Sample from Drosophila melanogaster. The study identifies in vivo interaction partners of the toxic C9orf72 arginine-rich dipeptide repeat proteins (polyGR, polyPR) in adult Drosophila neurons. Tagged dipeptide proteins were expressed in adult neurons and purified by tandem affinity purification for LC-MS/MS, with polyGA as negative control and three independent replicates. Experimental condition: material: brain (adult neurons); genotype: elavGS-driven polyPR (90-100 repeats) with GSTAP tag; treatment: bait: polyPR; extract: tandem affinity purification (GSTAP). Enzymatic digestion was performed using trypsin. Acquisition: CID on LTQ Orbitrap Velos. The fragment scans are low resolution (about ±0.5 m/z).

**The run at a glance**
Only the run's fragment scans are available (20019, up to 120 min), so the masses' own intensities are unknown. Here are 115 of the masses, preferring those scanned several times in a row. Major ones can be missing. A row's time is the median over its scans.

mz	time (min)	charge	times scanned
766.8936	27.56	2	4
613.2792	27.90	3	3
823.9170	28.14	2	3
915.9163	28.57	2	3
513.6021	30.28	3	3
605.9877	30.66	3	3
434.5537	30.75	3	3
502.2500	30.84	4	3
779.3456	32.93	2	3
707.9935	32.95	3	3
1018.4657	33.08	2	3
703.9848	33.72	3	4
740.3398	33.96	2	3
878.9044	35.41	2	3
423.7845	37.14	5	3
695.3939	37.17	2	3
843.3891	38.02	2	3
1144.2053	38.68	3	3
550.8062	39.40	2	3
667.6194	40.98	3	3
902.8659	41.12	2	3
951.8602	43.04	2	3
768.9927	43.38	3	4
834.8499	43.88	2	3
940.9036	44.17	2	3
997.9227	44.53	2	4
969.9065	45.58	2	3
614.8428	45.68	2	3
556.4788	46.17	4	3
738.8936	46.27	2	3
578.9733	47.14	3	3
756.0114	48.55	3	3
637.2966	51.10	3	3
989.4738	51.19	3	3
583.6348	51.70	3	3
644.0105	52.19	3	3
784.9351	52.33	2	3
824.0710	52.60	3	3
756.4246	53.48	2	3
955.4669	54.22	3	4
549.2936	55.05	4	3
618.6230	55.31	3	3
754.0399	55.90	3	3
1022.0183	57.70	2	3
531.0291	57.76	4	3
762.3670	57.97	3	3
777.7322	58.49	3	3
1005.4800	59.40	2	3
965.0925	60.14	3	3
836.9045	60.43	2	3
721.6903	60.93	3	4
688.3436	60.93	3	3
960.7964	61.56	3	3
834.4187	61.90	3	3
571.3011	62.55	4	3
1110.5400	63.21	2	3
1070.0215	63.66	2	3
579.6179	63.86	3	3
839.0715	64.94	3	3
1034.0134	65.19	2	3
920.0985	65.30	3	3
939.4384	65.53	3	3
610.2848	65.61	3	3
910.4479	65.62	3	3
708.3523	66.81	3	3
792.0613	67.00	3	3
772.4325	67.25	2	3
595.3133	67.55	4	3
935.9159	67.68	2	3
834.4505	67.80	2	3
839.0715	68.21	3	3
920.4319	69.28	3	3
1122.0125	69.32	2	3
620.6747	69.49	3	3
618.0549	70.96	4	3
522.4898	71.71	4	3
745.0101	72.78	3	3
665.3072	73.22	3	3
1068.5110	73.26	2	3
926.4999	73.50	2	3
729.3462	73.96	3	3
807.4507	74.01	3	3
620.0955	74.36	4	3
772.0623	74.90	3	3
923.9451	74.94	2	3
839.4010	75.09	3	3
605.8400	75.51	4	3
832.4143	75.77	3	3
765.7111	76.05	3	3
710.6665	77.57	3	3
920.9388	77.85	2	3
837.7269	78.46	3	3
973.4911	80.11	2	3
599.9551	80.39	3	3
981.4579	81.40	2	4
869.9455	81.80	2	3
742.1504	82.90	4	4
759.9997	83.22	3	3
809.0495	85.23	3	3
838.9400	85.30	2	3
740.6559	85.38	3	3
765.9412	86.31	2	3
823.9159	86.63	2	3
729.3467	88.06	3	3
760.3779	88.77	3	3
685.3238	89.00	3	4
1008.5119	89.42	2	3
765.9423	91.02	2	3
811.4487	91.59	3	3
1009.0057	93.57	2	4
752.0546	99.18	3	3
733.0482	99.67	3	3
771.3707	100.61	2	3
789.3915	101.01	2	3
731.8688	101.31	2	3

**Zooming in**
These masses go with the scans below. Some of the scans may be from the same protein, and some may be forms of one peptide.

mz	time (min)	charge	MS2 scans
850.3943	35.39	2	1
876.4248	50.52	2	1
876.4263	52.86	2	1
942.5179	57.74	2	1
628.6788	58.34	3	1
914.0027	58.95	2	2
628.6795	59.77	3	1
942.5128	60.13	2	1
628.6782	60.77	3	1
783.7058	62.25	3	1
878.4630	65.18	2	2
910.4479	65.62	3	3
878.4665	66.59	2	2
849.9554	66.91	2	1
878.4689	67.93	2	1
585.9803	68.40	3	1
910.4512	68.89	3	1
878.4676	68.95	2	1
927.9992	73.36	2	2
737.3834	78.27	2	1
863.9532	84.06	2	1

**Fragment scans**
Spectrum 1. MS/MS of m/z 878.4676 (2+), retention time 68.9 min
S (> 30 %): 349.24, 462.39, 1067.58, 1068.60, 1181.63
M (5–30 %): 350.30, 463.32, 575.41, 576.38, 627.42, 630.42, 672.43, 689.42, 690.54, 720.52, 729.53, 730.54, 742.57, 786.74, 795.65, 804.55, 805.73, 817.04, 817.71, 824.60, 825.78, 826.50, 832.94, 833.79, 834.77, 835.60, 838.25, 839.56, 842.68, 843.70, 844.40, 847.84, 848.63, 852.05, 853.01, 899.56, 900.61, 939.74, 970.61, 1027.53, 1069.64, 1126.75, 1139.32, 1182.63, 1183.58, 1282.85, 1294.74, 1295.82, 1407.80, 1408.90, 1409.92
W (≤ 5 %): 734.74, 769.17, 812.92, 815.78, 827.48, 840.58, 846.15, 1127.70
Ion assignments: 630.42 is y6, 729.53 is y7, 842.68 is y8, 899.56 is y9, 970.61 is y10, 1067.58 is y11, 1181.63 is y12, 1294.74 is y13, 1407.80 is y14, 349.24 is b2, 462.39 is b3, 575.41 is b4, 689.42 is b5, 1027.53 is b9, 1126.75 is b10, 1282.85 is b12, 824.60 is y8-H2O, 672.43 is b5-NH3, 839.56 is b7-H2O, 350.30 is b2 isotope, 463.32 is b3 isotope, 576.38 is b4 isotope, 690.54 is b5 isotope, 730.54 is y7 isotope, 900.61 is y9 isotope, 1068.60 is y11 isotope, 1127.70 is b10 isotope, 1182.63 is y12 isotope, 1295.82 is y13 isotope, 1408.90 is y14 isotope
Top hit: (cam)-YQILNPAGIVGVDDPK (0.65)
Source protein: a variant or close relative of Myosin heavy chain, muscle (Mhc, P05661), if the peptide is right

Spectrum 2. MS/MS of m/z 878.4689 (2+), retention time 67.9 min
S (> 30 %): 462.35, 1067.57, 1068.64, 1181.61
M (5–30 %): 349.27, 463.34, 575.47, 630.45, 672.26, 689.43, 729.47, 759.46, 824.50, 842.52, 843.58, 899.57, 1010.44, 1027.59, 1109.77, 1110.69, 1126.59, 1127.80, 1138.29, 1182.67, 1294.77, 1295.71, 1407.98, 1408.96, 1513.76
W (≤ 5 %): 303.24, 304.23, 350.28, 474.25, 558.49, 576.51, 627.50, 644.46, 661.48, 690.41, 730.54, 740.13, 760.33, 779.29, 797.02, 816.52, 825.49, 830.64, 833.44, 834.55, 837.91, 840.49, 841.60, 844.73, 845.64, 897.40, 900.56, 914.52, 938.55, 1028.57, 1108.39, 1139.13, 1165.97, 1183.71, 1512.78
Ion assignments: 474.25 is y4, 630.45 is y6, 729.47 is y7, 842.52 is y8, 899.57 is y9, 1067.57 is y11, 1181.61 is y12, 1294.77 is y13, 1407.98 is y14, 349.27 is b2, 462.35 is b3, 575.47 is b4, 689.43 is b5, 914.52 is b8, 1027.59 is b9, 1126.59 is b10, 1183.71 is b11, 1512.78 is b14, 824.50 is y8-H2O, 759.46 is y15-H2O++, 558.49 is b4-NH3, 840.49 is b7-NH3, 1109.77 is b10-NH3, 661.48 is a5, 350.28 is b2 isotope, 463.34 is b3 isotope, 576.51 is b4 isotope, 690.41 is b5 isotope, 730.54 is y7 isotope, 841.60 is b7-NH3 isotope, 900.56 is y9 isotope, 1028.57 is b9 isotope, 1068.64 is y11 isotope, 1110.69 is b10-NH3 isotope, 1182.67 is y12 isotope, 1295.71 is y13 isotope, 1408.96 is y14 isotope
Top hit: (cam)-YQILNPAGIVGVDDPK (0.45)
Source protein: a variant or close relative of Myosin heavy chain, muscle (Mhc, P05661), if the peptide is right

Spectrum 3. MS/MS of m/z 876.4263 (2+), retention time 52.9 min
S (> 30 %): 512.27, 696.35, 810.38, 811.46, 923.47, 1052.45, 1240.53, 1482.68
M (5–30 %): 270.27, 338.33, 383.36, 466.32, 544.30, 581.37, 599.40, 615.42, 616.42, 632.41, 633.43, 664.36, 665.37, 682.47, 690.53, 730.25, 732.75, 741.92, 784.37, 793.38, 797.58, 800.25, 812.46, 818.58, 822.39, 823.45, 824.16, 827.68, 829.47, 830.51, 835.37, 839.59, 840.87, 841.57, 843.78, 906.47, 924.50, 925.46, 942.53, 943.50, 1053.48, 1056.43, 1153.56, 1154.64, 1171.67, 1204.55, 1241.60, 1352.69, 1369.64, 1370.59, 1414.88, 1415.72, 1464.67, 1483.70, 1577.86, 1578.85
Ion assignments: 338.33 is y2, 466.32 is y3, 696.35 is y5, 810.38 is y6, 923.47 is y7, 1052.45 is y8, 1153.56 is y9, 1240.53 is y10, 1369.64 is y11, 1482.68 is y12, 741.92 is y12++, 270.27 is b2, 383.36 is b3, 512.27 is b4, 599.40 is b5, 829.47 is b7, 942.53 is b8, 1056.43 is b9, 1171.67 is b10, 793.38 is y6-NH3, 906.47 is y7-NH3, 1352.69 is y11-NH3, 1464.67 is y12-H2O, 1578.85 is y13-NH3, 682.47 is b6-H2O, 581.37 is b5-H2O or y4, 830.51 is b7 isotope, 943.50 is b8 isotope, 1053.48 is y8 isotope, 1241.60 is y10 isotope, 1370.59 is y11 isotope, 1483.70 is y12 isotope
Top hit: (cam)-VLIESTELNDDQYR (0.70)
Source protein: a variant or close relative of Myosin heavy chain, muscle (Mhc, P05661), if the peptide is right

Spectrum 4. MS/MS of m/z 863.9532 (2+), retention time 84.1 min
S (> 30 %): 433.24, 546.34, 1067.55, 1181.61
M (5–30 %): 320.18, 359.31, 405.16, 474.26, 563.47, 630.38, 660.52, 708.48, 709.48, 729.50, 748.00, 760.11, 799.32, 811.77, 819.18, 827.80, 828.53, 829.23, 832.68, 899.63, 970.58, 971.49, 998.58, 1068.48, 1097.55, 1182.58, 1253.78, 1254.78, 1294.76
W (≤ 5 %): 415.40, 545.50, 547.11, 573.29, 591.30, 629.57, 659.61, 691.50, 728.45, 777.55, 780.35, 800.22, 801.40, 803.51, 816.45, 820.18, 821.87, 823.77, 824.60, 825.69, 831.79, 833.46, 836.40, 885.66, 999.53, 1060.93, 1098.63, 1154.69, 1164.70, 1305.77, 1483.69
Ion assignments: 359.31 is y3, 474.26 is y4, 573.29 is y5, 630.38 is y6, 729.50 is y7, 899.63 is y9, 970.58 is y10, 1067.55 is y11, 1181.61 is y12, 1294.76 is y13, 320.18 is b2, 433.24 is b3, 546.34 is b4, 660.52 is b5, 828.53 is b7, 998.58 is b9, 1097.55 is b10, 1154.69 is b11, 1253.78 is b12, 1483.69 is b14, 824.60 is y8-H2O, 1164.70 is y12-NH3, 971.49 is y10 isotope, 999.53 is b9 isotope, 1068.48 is y11 isotope, 1098.63 is b10 isotope, 1182.58 is y12 isotope, 1254.78 is b12 isotope
Top hit: (fo)-YQILNPAGIVGVDDPK (0.90)
Source protein: a variant or close relative of Myosin heavy chain, muscle (Mhc, P05661)

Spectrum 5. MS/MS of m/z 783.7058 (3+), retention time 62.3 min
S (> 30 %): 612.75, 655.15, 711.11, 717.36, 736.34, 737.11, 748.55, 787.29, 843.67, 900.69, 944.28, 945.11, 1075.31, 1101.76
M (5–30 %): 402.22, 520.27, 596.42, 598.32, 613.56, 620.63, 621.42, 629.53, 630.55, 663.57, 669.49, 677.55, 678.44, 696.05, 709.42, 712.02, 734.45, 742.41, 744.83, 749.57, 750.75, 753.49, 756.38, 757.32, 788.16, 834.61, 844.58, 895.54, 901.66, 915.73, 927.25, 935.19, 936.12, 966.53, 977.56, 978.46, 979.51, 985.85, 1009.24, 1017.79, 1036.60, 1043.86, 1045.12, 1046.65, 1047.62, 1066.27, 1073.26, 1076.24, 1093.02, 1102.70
Ion assignments: 402.22 is y3, 596.42 is y4, 709.42 is y5, 895.54 is y7, 966.53 is y8, 598.32 is y10++, 655.15 is y11++, 736.34 is y12++, 787.29 is y13++, 843.67 is y14++, 900.69 is y15++, 944.28 is y16++, 1017.79 is y17++, 1075.31 is y18++, 717.36 is y18+++
Top hit: AEDM(ox)SNLTYLNDASVLH(cam)NLR (0.85)
Source protein: a variant or close relative of Myosin heavy chain, muscle (Mhc, P05661)

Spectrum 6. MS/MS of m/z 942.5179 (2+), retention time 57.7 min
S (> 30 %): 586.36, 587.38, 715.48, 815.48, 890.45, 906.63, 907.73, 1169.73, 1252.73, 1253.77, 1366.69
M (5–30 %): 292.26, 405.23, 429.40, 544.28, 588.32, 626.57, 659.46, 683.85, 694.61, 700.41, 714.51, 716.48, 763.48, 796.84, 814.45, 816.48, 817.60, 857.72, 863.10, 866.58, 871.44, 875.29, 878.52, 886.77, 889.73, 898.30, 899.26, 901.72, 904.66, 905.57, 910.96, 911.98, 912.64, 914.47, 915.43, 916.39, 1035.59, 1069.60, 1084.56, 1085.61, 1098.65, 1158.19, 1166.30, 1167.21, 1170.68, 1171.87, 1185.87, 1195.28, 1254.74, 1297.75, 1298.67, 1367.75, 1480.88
Ion assignments: 429.40 is y3, 544.28 is y4, 659.46 is y5, 815.48 is y7, 914.47 is y8, 1084.56 is y10, 1252.73 is y12, 1366.69 is y13, 683.85 is y13++, 796.84 is y15++, 405.23 is b3, 1069.60 is b10, 1098.65 is a11, 816.48 is y7 isotope, 1085.61 is y10 isotope, 1253.77 is y12 isotope, 1367.75 is y13 isotope
Top hit: YQILNPAGIVGVDDPK(cam)K (0.35); or YQILNPAGIVGVDD(cam)PKK (0.30)
Source protein: a variant or close relative of Myosin heavy chain, muscle (Mhc, P05661), if the peptide is right

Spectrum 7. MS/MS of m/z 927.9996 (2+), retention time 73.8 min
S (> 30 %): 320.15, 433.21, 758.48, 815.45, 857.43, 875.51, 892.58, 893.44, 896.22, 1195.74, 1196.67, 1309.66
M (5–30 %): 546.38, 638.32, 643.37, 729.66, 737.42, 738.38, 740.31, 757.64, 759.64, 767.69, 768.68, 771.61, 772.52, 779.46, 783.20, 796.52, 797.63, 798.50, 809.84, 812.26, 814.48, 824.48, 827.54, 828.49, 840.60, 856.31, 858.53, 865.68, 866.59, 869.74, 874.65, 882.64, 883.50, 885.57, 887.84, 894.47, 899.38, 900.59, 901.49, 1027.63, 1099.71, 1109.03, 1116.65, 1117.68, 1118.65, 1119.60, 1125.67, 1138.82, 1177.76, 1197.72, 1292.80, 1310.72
Compared with scan 4, the neutral mass is about 128.09 Da heavier. The peaks in common include that scan's b2, b3, b4 and b7. Moved by the same mass: scan 4's y6 to 758.48 (y7 here), y7 to 857.43 (y8 here), y9 to 1027.63 (y10 here), y11 to 1195.74 (y12 here), y12 to 1309.66 (y13 here).
Ion assignments: 758.48 is y7, 857.43 is y8, 1027.63 is y10, 1195.74 is y12, 1309.66 is y13, 768.68 is y15++, 320.15 is b2, 433.21 is b3, 546.38 is b4, 828.49 is b7, 885.57 is b8, 643.37 is b5-NH3, 740.31 is b6-NH3, 759.64 is y7 isotope, 858.53 is y8 isotope, 1196.67 is y12 isotope, 1310.72 is y13 isotope
Top hit: (fo)-YQILNPAGIVGVDDPKK (0.85)
Source protein: a variant or close relative of Myosin heavy chain, muscle (Mhc, P05661)

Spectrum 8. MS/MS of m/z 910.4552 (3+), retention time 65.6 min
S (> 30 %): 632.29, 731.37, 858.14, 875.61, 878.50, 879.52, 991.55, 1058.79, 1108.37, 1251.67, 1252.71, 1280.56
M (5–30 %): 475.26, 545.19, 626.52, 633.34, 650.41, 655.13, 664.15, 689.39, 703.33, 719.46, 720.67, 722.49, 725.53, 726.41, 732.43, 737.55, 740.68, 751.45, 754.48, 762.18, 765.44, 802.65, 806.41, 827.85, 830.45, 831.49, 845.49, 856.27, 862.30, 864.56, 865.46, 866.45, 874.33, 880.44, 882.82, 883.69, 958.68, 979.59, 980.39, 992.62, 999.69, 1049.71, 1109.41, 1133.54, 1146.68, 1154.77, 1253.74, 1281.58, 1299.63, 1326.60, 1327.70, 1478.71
Ion assignments: 545.19 is y4, 632.29 is y5, 731.37 is y6, 878.50 is y7, 991.55 is y8, 1251.67 is y10, 626.52 is y10++, 725.53 is y12++, 1154.77 is y19++, 864.56 is b8, 979.59 is b9, 1108.37 is b10, 1280.56 is b11, 689.39 is b12++, 1478.71 is b13, 1049.71 is b18++, 475.26 is b5-H2O, 633.34 is y5 isotope, 732.43 is y6 isotope, 879.52 is y7 isotope, 980.39 is b9 isotope, 992.62 is y8 isotope, 1109.41 is b10 isotope, 1281.58 is b11 isotope
Top hit: PKPVANQEDED(cam)PTPYLFVSLEQR (0.40); or PKPVANQEDE(cam)DPTPYLFVSLEQR (0.30); or PKPVANQED(cam)EDPTPYLFVSLEQR (0.10)
Source protein: Myosin heavy chain, muscle (Mhc, P05661), if the peptide is right

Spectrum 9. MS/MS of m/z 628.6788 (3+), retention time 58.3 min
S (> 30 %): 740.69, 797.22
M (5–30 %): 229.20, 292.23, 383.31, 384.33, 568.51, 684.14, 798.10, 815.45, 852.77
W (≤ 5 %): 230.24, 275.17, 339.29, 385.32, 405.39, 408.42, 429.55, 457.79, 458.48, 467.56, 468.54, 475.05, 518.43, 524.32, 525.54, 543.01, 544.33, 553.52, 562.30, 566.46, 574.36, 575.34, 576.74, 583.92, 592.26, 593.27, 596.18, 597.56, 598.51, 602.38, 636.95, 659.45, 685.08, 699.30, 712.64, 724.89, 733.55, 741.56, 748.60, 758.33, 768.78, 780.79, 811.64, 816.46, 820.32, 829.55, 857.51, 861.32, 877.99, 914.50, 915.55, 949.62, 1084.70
Ion assignments: 544.33 is y4, 815.45 is y7, 914.50 is y8, 457.79 is y8++, 684.14 is y13++, 740.69 is y14++, 797.22 is y15++, 292.23 is b2, 857.51 is b8, 568.51 is y16-H2O+++, 816.46 is y7 isotope
Top hit: YQILNPAGIVGVDD(cam)PKK (0.40); or YQILNPAGIVGVDDPK(cam)K (0.20); or YQILNPAGIVGVD(cam)DPKK (0.10)
Source protein: a variant or close relative of Myosin heavy chain, muscle (Mhc, P05661), if the peptide is right

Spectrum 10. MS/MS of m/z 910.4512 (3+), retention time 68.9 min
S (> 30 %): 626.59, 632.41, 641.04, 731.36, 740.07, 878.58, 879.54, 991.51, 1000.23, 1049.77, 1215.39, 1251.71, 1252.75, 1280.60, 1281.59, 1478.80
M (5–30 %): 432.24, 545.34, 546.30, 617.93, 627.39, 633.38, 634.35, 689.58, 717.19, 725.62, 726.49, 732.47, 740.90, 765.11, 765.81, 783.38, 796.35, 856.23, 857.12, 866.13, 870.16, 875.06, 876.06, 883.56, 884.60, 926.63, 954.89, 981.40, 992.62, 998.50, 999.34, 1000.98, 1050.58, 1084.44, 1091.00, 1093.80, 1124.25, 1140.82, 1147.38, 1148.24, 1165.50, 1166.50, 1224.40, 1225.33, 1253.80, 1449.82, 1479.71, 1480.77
Ion assignments: 432.24 is y3, 545.34 is y4, 632.41 is y5, 731.36 is y6, 878.58 is y7, 991.51 is y8, 1251.71 is y10, 626.59 is y10++, 1449.82 is y12, 725.62 is y12++, 783.38 is y13++, 876.06 is y14++, 1165.50 is b10, 1280.60 is b11, 641.04 is b11++, 689.58 is b12++, 1478.80 is b13, 740.07 is b13++, 870.16 is b15++, 926.63 is b16++, 1000.23 is b17++, 1049.77 is b18++, 1140.82 is b20-H2O++, 546.30 is y4 isotope, 633.38 is y5 isotope, 732.47 is y6 isotope, 879.54 is y7 isotope, 992.62 is y8 isotope, 1281.59 is b11 isotope, 1479.71 is b13 isotope
Top hit: PKPVANQEDE(cam)DPTPYLFVSLEQR (0.30); or PKPVANQED(cam)EDPTPYLFVSLEQR (0.15); or PKPVANQE(cam)DEDPTPYLFVSLEQR (0.15); or (cam)-PKPVANQEDEDPTPYLFVSLEQR (0.05)
Source protein: Myosin heavy chain, muscle (Mhc, P05661), if the peptide is right

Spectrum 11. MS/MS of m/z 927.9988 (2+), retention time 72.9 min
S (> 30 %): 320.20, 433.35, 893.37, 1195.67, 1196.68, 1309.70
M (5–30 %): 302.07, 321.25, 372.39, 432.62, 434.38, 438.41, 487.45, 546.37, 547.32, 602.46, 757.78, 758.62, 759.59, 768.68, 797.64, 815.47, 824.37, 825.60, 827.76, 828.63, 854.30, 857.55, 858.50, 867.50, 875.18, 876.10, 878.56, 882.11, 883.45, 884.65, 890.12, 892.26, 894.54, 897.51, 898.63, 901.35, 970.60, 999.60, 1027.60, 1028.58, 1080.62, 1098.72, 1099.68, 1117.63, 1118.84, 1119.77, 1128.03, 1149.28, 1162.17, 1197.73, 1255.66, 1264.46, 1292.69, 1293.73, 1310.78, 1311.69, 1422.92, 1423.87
Same precursor as scan 7. Shared peaks include scan 7's b3, b4, y7, y8, y10, y12, y13 and y15++.
Ion assignments: 372.39 is y3, 487.45 is y4, 602.46 is y5, 758.62 is y7, 857.55 is y8, 1027.60 is y10, 1098.72 is y11, 1195.67 is y12, 1309.70 is y13, 1422.92 is y14, 768.68 is y15++, 320.20 is b2, 433.35 is b3, 546.37 is b4, 1292.69 is y13-NH3, 302.07 is b2-H2O, 867.50 is b8-H2O, 434.38 is b3 isotope, 759.59 is y7 isotope, 858.50 is y8 isotope, 1028.58 is y10 isotope, 1196.68 is y12 isotope, 1293.73 is y13-NH3 isotope, 1310.78 is y13 isotope, 1423.87 is y14 isotope
Top hit: (fo)-YQILNPAGIVGVDDPKK (0.85)
Source protein: a variant or close relative of Myosin heavy chain, muscle (Mhc, P05661)

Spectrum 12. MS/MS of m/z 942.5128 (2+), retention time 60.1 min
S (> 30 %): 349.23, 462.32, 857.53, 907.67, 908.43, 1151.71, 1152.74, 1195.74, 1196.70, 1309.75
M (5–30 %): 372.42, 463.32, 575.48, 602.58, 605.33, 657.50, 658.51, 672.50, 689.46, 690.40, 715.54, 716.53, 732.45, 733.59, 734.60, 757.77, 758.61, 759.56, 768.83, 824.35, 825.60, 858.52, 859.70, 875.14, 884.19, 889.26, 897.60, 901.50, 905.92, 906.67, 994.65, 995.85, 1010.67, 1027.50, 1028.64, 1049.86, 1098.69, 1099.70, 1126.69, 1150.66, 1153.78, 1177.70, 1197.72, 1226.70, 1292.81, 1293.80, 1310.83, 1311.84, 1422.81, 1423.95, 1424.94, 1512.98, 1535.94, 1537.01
Against scan 7, the neutral mass is about 29.03 Da heavier. The peaks in common include that scan's y12 and y13. Shifted by that mass: scan 7's b2 to 349.23, b3 to 462.32, b4 to 575.48.
Ion assignments: 372.42 is y3, 602.58 is y5, 1195.74 is y12, 1309.75 is y13, 1422.81 is y14, 1535.94 is y15, 349.23 is b2, 462.32 is b3, 575.48 is b4, 689.46 is b5, 1126.69 is b10, 1512.98 is b14, 1177.70 is y12-H2O, 1292.81 is y13-NH3, 672.50 is b5-NH3, 897.60 is b8-NH3, 758.61 is y7 or a6, 857.53 is y8 or b7, 1027.50 is y10 or b9, 463.32 is b3 isotope, 690.40 is b5 isotope, 1196.70 is y12 isotope, 1310.83 is y13 isotope, 1423.95 is y14 isotope, 1537.01 is y15 isotope
Top hit: (cam)-YQILNPAGIVGVDDPKK (0.65)
Source protein: a variant or close relative of Myosin heavy chain, muscle (Mhc, P05661), if the peptide is right

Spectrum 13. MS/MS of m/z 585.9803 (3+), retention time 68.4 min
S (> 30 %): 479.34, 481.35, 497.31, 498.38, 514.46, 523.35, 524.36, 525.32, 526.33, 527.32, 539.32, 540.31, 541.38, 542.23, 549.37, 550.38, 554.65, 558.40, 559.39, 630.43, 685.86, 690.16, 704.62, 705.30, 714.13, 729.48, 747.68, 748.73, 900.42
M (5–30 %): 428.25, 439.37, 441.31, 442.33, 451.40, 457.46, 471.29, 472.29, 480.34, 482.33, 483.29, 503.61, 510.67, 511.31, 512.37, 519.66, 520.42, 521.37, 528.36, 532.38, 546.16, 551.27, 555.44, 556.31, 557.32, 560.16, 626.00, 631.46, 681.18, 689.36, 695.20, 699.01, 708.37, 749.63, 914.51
Ion assignments: 630.43 is y6, 729.48 is y7, 704.62 is y14++, 689.36 is b5, 914.51 is b8, 514.46 is b9++, 557.32 is b4-H2O, 631.46 is y6 isotope
Top hit: (cam)-YQILNPAGIVGVDDPK (0.35)
Source protein: a variant or close relative of Myosin heavy chain, muscle (Mhc, P05661), if the peptide is right

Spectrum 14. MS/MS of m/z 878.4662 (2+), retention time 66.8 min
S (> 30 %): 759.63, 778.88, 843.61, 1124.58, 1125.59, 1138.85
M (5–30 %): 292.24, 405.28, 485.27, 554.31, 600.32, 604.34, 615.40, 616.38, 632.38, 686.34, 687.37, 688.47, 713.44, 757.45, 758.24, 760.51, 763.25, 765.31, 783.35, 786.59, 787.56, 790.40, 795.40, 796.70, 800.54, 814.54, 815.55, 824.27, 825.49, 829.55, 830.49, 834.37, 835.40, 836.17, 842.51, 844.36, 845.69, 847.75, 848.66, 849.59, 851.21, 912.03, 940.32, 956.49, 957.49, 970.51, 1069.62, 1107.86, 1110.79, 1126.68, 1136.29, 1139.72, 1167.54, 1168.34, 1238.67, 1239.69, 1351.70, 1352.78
Ion assignments: 687.37 is y6, 956.49 is y9, 1124.58 is y11, 1238.67 is y12, 1351.70 is y13, 292.24 is b2, 405.28 is b3, 632.38 is b5, 800.54 is b7, 970.51 is b9, 1069.62 is b10, 615.40 is b5-NH3, 783.35 is b7-NH3, 604.34 is a5, 688.47 is y6 isotope, 957.49 is y9 isotope, 1125.59 is y11 isotope, 1239.69 is y12 isotope, 1352.78 is y13 isotope
Top hit: YQILNPAGIVGVD(cam)DPK (0.35); or YQILNPAGIVGVDD(cam)PK (0.35)
Source protein: a variant or close relative of Myosin heavy chain, muscle (Mhc, P05661), if the peptide is right

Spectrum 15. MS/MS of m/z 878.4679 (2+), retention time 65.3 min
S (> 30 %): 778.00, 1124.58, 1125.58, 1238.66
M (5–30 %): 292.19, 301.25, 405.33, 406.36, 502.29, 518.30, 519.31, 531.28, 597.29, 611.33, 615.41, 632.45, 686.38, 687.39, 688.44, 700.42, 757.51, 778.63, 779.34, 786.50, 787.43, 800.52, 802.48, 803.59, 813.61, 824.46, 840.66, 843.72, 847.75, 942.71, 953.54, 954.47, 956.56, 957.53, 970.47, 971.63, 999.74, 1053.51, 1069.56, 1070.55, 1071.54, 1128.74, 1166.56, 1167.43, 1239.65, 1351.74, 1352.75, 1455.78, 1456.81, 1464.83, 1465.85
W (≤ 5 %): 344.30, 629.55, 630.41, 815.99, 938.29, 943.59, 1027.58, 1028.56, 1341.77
Ion assignments: no assignments
Top hit: unknown

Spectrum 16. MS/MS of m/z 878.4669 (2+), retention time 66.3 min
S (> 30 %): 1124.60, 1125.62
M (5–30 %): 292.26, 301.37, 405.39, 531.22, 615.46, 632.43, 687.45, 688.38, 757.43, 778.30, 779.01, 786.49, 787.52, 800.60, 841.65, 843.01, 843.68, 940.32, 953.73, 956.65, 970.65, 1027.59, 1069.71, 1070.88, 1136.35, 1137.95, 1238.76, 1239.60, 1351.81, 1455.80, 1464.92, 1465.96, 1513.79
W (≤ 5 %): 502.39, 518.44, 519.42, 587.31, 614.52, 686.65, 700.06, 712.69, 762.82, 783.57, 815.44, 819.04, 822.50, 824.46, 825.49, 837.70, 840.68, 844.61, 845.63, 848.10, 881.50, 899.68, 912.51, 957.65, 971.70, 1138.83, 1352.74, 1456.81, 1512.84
Ion assignments: 531.22 is y4, 687.45 is y6, 786.49 is y7, 899.68 is y8, 956.65 is y9, 1027.59 is y10, 1124.60 is y11, 1238.76 is y12, 1351.81 is y13, 1464.92 is y14, 292.26 is b2, 405.39 is b3, 518.44 is b4, 632.43 is b5, 800.60 is b7, 970.65 is b9, 1069.71 is b10, 1512.84 is b14, 881.50 is y8-H2O, 614.52 is b5-H2O, 615.46 is b5-NH3, 783.57 is b7-NH3, 840.68 is b8-NH3, 953.73 is b9-NH3, 688.38 is y6 isotope, 787.52 is y7 isotope, 957.65 is y9 isotope, 971.70 is b9 isotope, 1070.88 is b10 isotope, 1125.62 is y11 isotope, 1239.60 is y12 isotope, 1352.74 is y13 isotope, 1465.96 is y14 isotope
Top hit: YQILNPAGIVGVD(cam)DPK (0.35); or YQILNPAGIVGVDD(cam)PK (0.35)
Source protein: a variant or close relative of Myosin heavy chain, muscle (Mhc, P05661), if the peptide is right

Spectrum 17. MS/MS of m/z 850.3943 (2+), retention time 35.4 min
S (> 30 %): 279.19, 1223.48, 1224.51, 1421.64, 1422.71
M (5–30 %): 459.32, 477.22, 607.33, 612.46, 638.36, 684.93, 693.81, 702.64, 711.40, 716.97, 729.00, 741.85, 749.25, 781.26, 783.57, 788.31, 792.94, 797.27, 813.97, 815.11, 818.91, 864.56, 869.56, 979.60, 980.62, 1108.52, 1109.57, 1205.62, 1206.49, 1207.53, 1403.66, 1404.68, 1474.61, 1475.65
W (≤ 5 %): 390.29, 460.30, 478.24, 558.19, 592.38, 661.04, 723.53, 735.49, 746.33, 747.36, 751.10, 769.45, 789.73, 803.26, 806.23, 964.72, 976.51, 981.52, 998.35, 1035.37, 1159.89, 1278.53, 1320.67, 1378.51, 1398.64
Ion assignments: 279.19 is y2, 477.22 is y4, 592.38 is y5, 1278.53 is y11, 1474.61 is y13, 607.33 is b6, 735.49 is b7, 864.56 is b8, 979.60 is b9, 1108.52 is b10, 1223.48 is b11, 612.46 is b11++, 1320.67 is b12, 1421.64 is b13, 1205.62 is b11-H2O, 1206.49 is b11-NH3, 1403.66 is b13-H2O, 478.24 is y4 isotope, 1109.57 is b10 isotope, 1224.51 is b11 isotope, 1404.68 is b13-H2O isotope, 1422.71 is b13 isotope, 1475.65 is y13 isotope
Top hit: PKPVANQEDEDPTPY (0.98)
Source protein: Myosin heavy chain, muscle (Mhc, P05661)

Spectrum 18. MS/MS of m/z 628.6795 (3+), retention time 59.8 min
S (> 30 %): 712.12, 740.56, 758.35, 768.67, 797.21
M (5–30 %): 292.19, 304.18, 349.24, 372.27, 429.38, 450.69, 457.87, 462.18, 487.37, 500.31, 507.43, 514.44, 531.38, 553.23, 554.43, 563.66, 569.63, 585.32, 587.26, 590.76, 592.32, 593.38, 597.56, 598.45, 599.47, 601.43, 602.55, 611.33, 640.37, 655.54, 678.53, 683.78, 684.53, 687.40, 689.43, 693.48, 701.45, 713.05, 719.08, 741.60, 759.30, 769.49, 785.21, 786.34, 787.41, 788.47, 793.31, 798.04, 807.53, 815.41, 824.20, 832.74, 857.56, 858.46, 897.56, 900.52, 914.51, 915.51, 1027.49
Compared with scan 7, the neutral mass is about 29.03 Da heavier. Shared peaks include scan 7's y7 and y15++. Moved by the same mass: scan 7's b2 to 349.24, b8 to 914.51.
Ion assignments: 372.27 is y3, 487.37 is y4, 701.45 is y6, 758.35 is y7, 598.45 is y12++, 655.54 is y13++, 712.12 is y14++, 768.67 is y15++, 832.74 is y16++, 349.24 is b2, 689.43 is b5, 914.51 is b8, 457.87 is b8++, 592.32 is b11++, 585.32 is y5-NH3, 514.44 is y10++ or b9++, 857.56 is y8 or b7, 759.30 is y7 isotope, 915.51 is b8 isotope
Top hit: (cam)-YQILNPAGIVGVDDPKK (0.85)
Source protein: a variant or close relative of Myosin heavy chain, muscle (Mhc, P05661)

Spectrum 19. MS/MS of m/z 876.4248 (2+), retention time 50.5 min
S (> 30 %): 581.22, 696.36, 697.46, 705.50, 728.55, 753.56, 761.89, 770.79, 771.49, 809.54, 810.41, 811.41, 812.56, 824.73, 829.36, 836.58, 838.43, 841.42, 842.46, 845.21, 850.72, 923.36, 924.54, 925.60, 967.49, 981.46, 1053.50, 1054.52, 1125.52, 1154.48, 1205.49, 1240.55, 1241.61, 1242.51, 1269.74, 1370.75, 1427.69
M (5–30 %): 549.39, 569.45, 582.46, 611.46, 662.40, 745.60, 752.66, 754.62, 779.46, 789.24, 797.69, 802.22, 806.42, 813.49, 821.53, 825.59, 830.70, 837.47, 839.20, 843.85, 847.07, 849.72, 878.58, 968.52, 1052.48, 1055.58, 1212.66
Ion assignments: 581.22 is y4, 696.36 is y5, 810.41 is y6, 923.36 is y7, 1052.48 is y8, 1240.55 is y10, 829.36 is b7
Top hit: VLIE(cam)STELNDDQYR (0.65); or (cam)-VLIESTELNDDQYR (0.10)
Source protein: a variant or close relative of Myosin heavy chain, muscle (Mhc, P05661), if the peptide is right

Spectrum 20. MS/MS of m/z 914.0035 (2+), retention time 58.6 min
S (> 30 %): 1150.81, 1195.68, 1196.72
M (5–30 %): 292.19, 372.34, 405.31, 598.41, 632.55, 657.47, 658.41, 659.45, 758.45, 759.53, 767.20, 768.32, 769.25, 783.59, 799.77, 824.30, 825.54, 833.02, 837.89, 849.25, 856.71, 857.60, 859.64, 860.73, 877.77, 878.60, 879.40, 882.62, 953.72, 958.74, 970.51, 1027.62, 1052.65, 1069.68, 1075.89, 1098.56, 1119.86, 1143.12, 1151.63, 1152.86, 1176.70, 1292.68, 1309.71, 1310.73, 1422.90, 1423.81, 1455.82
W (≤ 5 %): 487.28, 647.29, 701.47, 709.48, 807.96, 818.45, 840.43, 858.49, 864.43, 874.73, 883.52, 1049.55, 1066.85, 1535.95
Compared with scan 18, this peptide measures about 57.02 Da lighter. Recurring here: scan 18's y3, y4, y7, y12++ and y15++. Moved by the same mass: that scan's b2 to 292.19, b5 to 632.55.
Ion assignments: 372.34 is y3, 487.28 is y4, 758.45 is y7, 1027.62 is y10, 1098.56 is y11, 1195.68 is y12, 598.41 is y12++, 1309.71 is y13, 1422.90 is y14, 1535.95 is y15, 768.32 is y15++, 292.19 is b2, 405.31 is b3, 632.55 is b5, 1069.68 is b10, 1455.82 is b14, 1292.68 is y13-NH3, 783.59 is b7-NH3, 1052.65 is b10-NH3, 857.60 is y8 or b8, 759.53 is y7 isotope, 1196.72 is y12 isotope, 1310.73 is y13 isotope, 1423.81 is y14 isotope
Top hit: YQILNPAGIVGVDDPKK (0.99)
Source protein: a variant or close relative of Myosin heavy chain, muscle (Mhc, P05661)

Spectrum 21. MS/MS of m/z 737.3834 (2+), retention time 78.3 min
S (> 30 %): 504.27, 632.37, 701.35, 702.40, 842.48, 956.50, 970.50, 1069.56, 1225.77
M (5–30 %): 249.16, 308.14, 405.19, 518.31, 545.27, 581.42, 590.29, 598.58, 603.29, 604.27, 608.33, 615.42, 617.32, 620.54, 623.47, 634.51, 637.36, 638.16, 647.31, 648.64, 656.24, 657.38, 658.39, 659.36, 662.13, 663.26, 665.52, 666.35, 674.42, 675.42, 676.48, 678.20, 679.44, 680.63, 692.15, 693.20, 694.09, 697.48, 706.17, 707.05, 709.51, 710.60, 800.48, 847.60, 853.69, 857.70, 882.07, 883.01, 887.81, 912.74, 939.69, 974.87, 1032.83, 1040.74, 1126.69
Relative to scan 20, this peptide measures about 353.24 Da lighter. Recurring here: that scan's b5. Shifted by that mass: scan 20's y10 to 674.42 (y7 here), y12 to 842.48 (y9 here), y13 to 956.50 (y10 here), y14 to 1069.56 (y11 here).
Ion assignments: 249.16 is y2, 504.27 is y5, 617.32 is y6, 674.42 is y7, 842.48 is y9, 956.50 is y10, 1069.56 is y11, 518.31 is b4, 632.37 is b5, 800.48 is b7, 970.50 is b9, 1126.69 is b11, 1225.77 is b12, 615.42 is b5-NH3, 701.35 is a6, 405.19 is y4 or b3
Top hit: YQILNPAGIVGVDD (0.99)
Source protein: a variant or close relative of Myosin heavy chain, muscle (Mhc, P05661)

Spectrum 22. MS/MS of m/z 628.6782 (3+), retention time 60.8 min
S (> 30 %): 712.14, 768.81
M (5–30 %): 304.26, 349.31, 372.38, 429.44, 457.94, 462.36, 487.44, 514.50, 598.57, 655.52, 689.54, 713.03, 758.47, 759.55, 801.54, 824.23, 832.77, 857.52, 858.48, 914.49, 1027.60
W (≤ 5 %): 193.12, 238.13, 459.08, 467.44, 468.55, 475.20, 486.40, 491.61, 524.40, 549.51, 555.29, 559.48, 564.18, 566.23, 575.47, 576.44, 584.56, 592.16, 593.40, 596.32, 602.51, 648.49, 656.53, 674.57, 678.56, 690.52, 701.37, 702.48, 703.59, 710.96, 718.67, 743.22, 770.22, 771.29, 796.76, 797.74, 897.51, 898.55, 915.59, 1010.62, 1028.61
Same precursor as scan 18. Recurring here: scan 18's y3, y4, y6, y7, y12++, y13++, y14++ and y15++.
Ion assignments: 372.38 is y3, 487.44 is y4, 602.51 is y5, 701.37 is y6, 758.47 is y7, 598.57 is y12++, 655.52 is y13++, 712.14 is y14++, 768.81 is y15++, 349.31 is b2, 462.36 is b3, 575.47 is b4, 689.54 is b5, 914.49 is b8, 457.94 is b8++, 193.12 is a1, 514.50 is y10++ or b9++, 857.52 is b7 or y8, 1027.60 is y10 or b9, 702.48 is y6 isotope, 759.55 is y7 isotope, 915.59 is b8 isotope
Top hit: (cam)-YQILNPAGIVGVDDPKK (0.85)
Source protein: a variant or close relative of Myosin heavy chain, muscle (Mhc, P05661)

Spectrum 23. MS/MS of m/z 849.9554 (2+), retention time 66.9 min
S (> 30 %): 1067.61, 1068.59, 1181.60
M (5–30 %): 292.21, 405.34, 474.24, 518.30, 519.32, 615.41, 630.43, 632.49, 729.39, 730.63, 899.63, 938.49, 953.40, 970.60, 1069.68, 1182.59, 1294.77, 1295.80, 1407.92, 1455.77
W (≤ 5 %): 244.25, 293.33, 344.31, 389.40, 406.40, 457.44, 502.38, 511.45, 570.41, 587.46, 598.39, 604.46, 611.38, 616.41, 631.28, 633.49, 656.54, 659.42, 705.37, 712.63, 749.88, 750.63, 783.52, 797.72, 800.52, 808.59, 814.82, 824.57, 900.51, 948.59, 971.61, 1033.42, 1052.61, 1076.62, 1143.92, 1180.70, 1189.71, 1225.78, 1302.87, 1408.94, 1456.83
Against scan 4, this peptide measures about 28.00 Da lighter. Recurring here: scan 4's y4, y6, y9, y11, y12 and y13. Moved by the same mass: that scan's b2 to 292.21, b3 to 405.34, b4 to 518.30, b5 to 632.49, b7 to 800.52.
Ion assignments: 244.25 is y2, 474.24 is y4, 630.43 is y6, 899.63 is y9, 1067.61 is y11, 1181.60 is y12, 1294.77 is y13, 1407.92 is y14, 292.21 is b2, 405.34 is b3, 518.30 is b4, 632.49 is b5, 800.52 is b7, 1225.78 is b12, 1455.77 is b14, 824.57 is y8-H2O, 615.41 is b5-NH3, 783.52 is b7-NH3, 1052.61 is b10-NH3, 604.46 is a5, 729.39 is y7 or b6, 970.60 is y10 or b9, 406.40 is b3 isotope, 616.41 is b5-NH3 isotope, 631.28 is y6 isotope, 633.49 is b5 isotope, 900.51 is y9 isotope, 1068.59 is y11 isotope, 1182.59 is y12 isotope, 1295.80 is y13 isotope, 1408.94 is y14 isotope, 1456.83 is b14 isotope
Top hit: YQILNPAGIVGVDDPK (0.99)
Source protein: a variant or close relative of Myosin heavy chain, muscle (Mhc, P05661)

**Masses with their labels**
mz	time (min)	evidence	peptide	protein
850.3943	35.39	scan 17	PKPVANQEDEDPTPY	Mhc
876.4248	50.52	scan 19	VLIE(cam)STELNDDQYR (uncertain)	a variant or close relative of Mhc, if the peptide is right
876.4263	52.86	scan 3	(cam)-VLIESTELNDDQYR (uncertain)	a variant or close relative of Mhc, if the peptide is right
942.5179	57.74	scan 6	YQILNPAGIVGVDDPK(cam)K (only a guess)	a variant or close relative of Mhc, if the peptide is right
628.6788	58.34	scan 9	YQILNPAGIVGVDD(cam)PKK (only a guess)	a variant or close relative of Mhc, if the peptide is right
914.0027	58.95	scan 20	YQILNPAGIVGVDDPKK	a variant or close relative of Mhc
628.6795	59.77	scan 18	(cam)-YQILNPAGIVGVDDPKK	a variant or close relative of Mhc
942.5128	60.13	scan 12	(cam)-YQILNPAGIVGVDDPKK (uncertain)	a variant or close relative of Mhc, if the peptide is right
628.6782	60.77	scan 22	(cam)-YQILNPAGIVGVDDPKK	a variant or close relative of Mhc
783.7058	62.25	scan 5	AEDM(ox)SNLTYLNDASVLH(cam)NLR	a variant or close relative of Mhc
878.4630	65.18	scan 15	no label	-
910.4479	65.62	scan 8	PKPVANQEDED(cam)PTPYLFVSLEQR (only a guess)	Mhc, if the peptide is right
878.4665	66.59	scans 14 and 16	YQILNPAGIVGVD(cam)DPK (only a guess)	a variant or close relative of Mhc, if the peptide is right
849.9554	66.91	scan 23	YQILNPAGIVGVDDPK	a variant or close relative of Mhc
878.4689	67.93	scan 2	(cam)-YQILNPAGIVGVDDPK (only a guess)	a variant or close relative of Mhc, if the peptide is right
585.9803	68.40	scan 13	(cam)-YQILNPAGIVGVDDPK (only a guess)	a variant or close relative of Mhc, if the peptide is right
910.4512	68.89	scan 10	PKPVANQEDE(cam)DPTPYLFVSLEQR (only a guess)	Mhc, if the peptide is right
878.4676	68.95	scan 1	(cam)-YQILNPAGIVGVDDPK (uncertain)	a variant or close relative of Mhc, if the peptide is right
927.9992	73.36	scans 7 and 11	(fo)-YQILNPAGIVGVDDPKK	a variant or close relative of Mhc
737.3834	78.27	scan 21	YQILNPAGIVGVDD	a variant or close relative of Mhc
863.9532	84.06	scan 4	(fo)-YQILNPAGIVGVDDPK	a variant or close relative of Mhc

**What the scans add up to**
- Scans 4, 5, 7, 11, 17, 18, 20, 21, 22 and 23: 5 peptides of Myosin heavy chain, muscle (Mhc, P05661) or of its close relatives. Scans 1, 2, 3, 6, 8, 9, 10, 12, 13, 14, 16 and 19 may belong here too.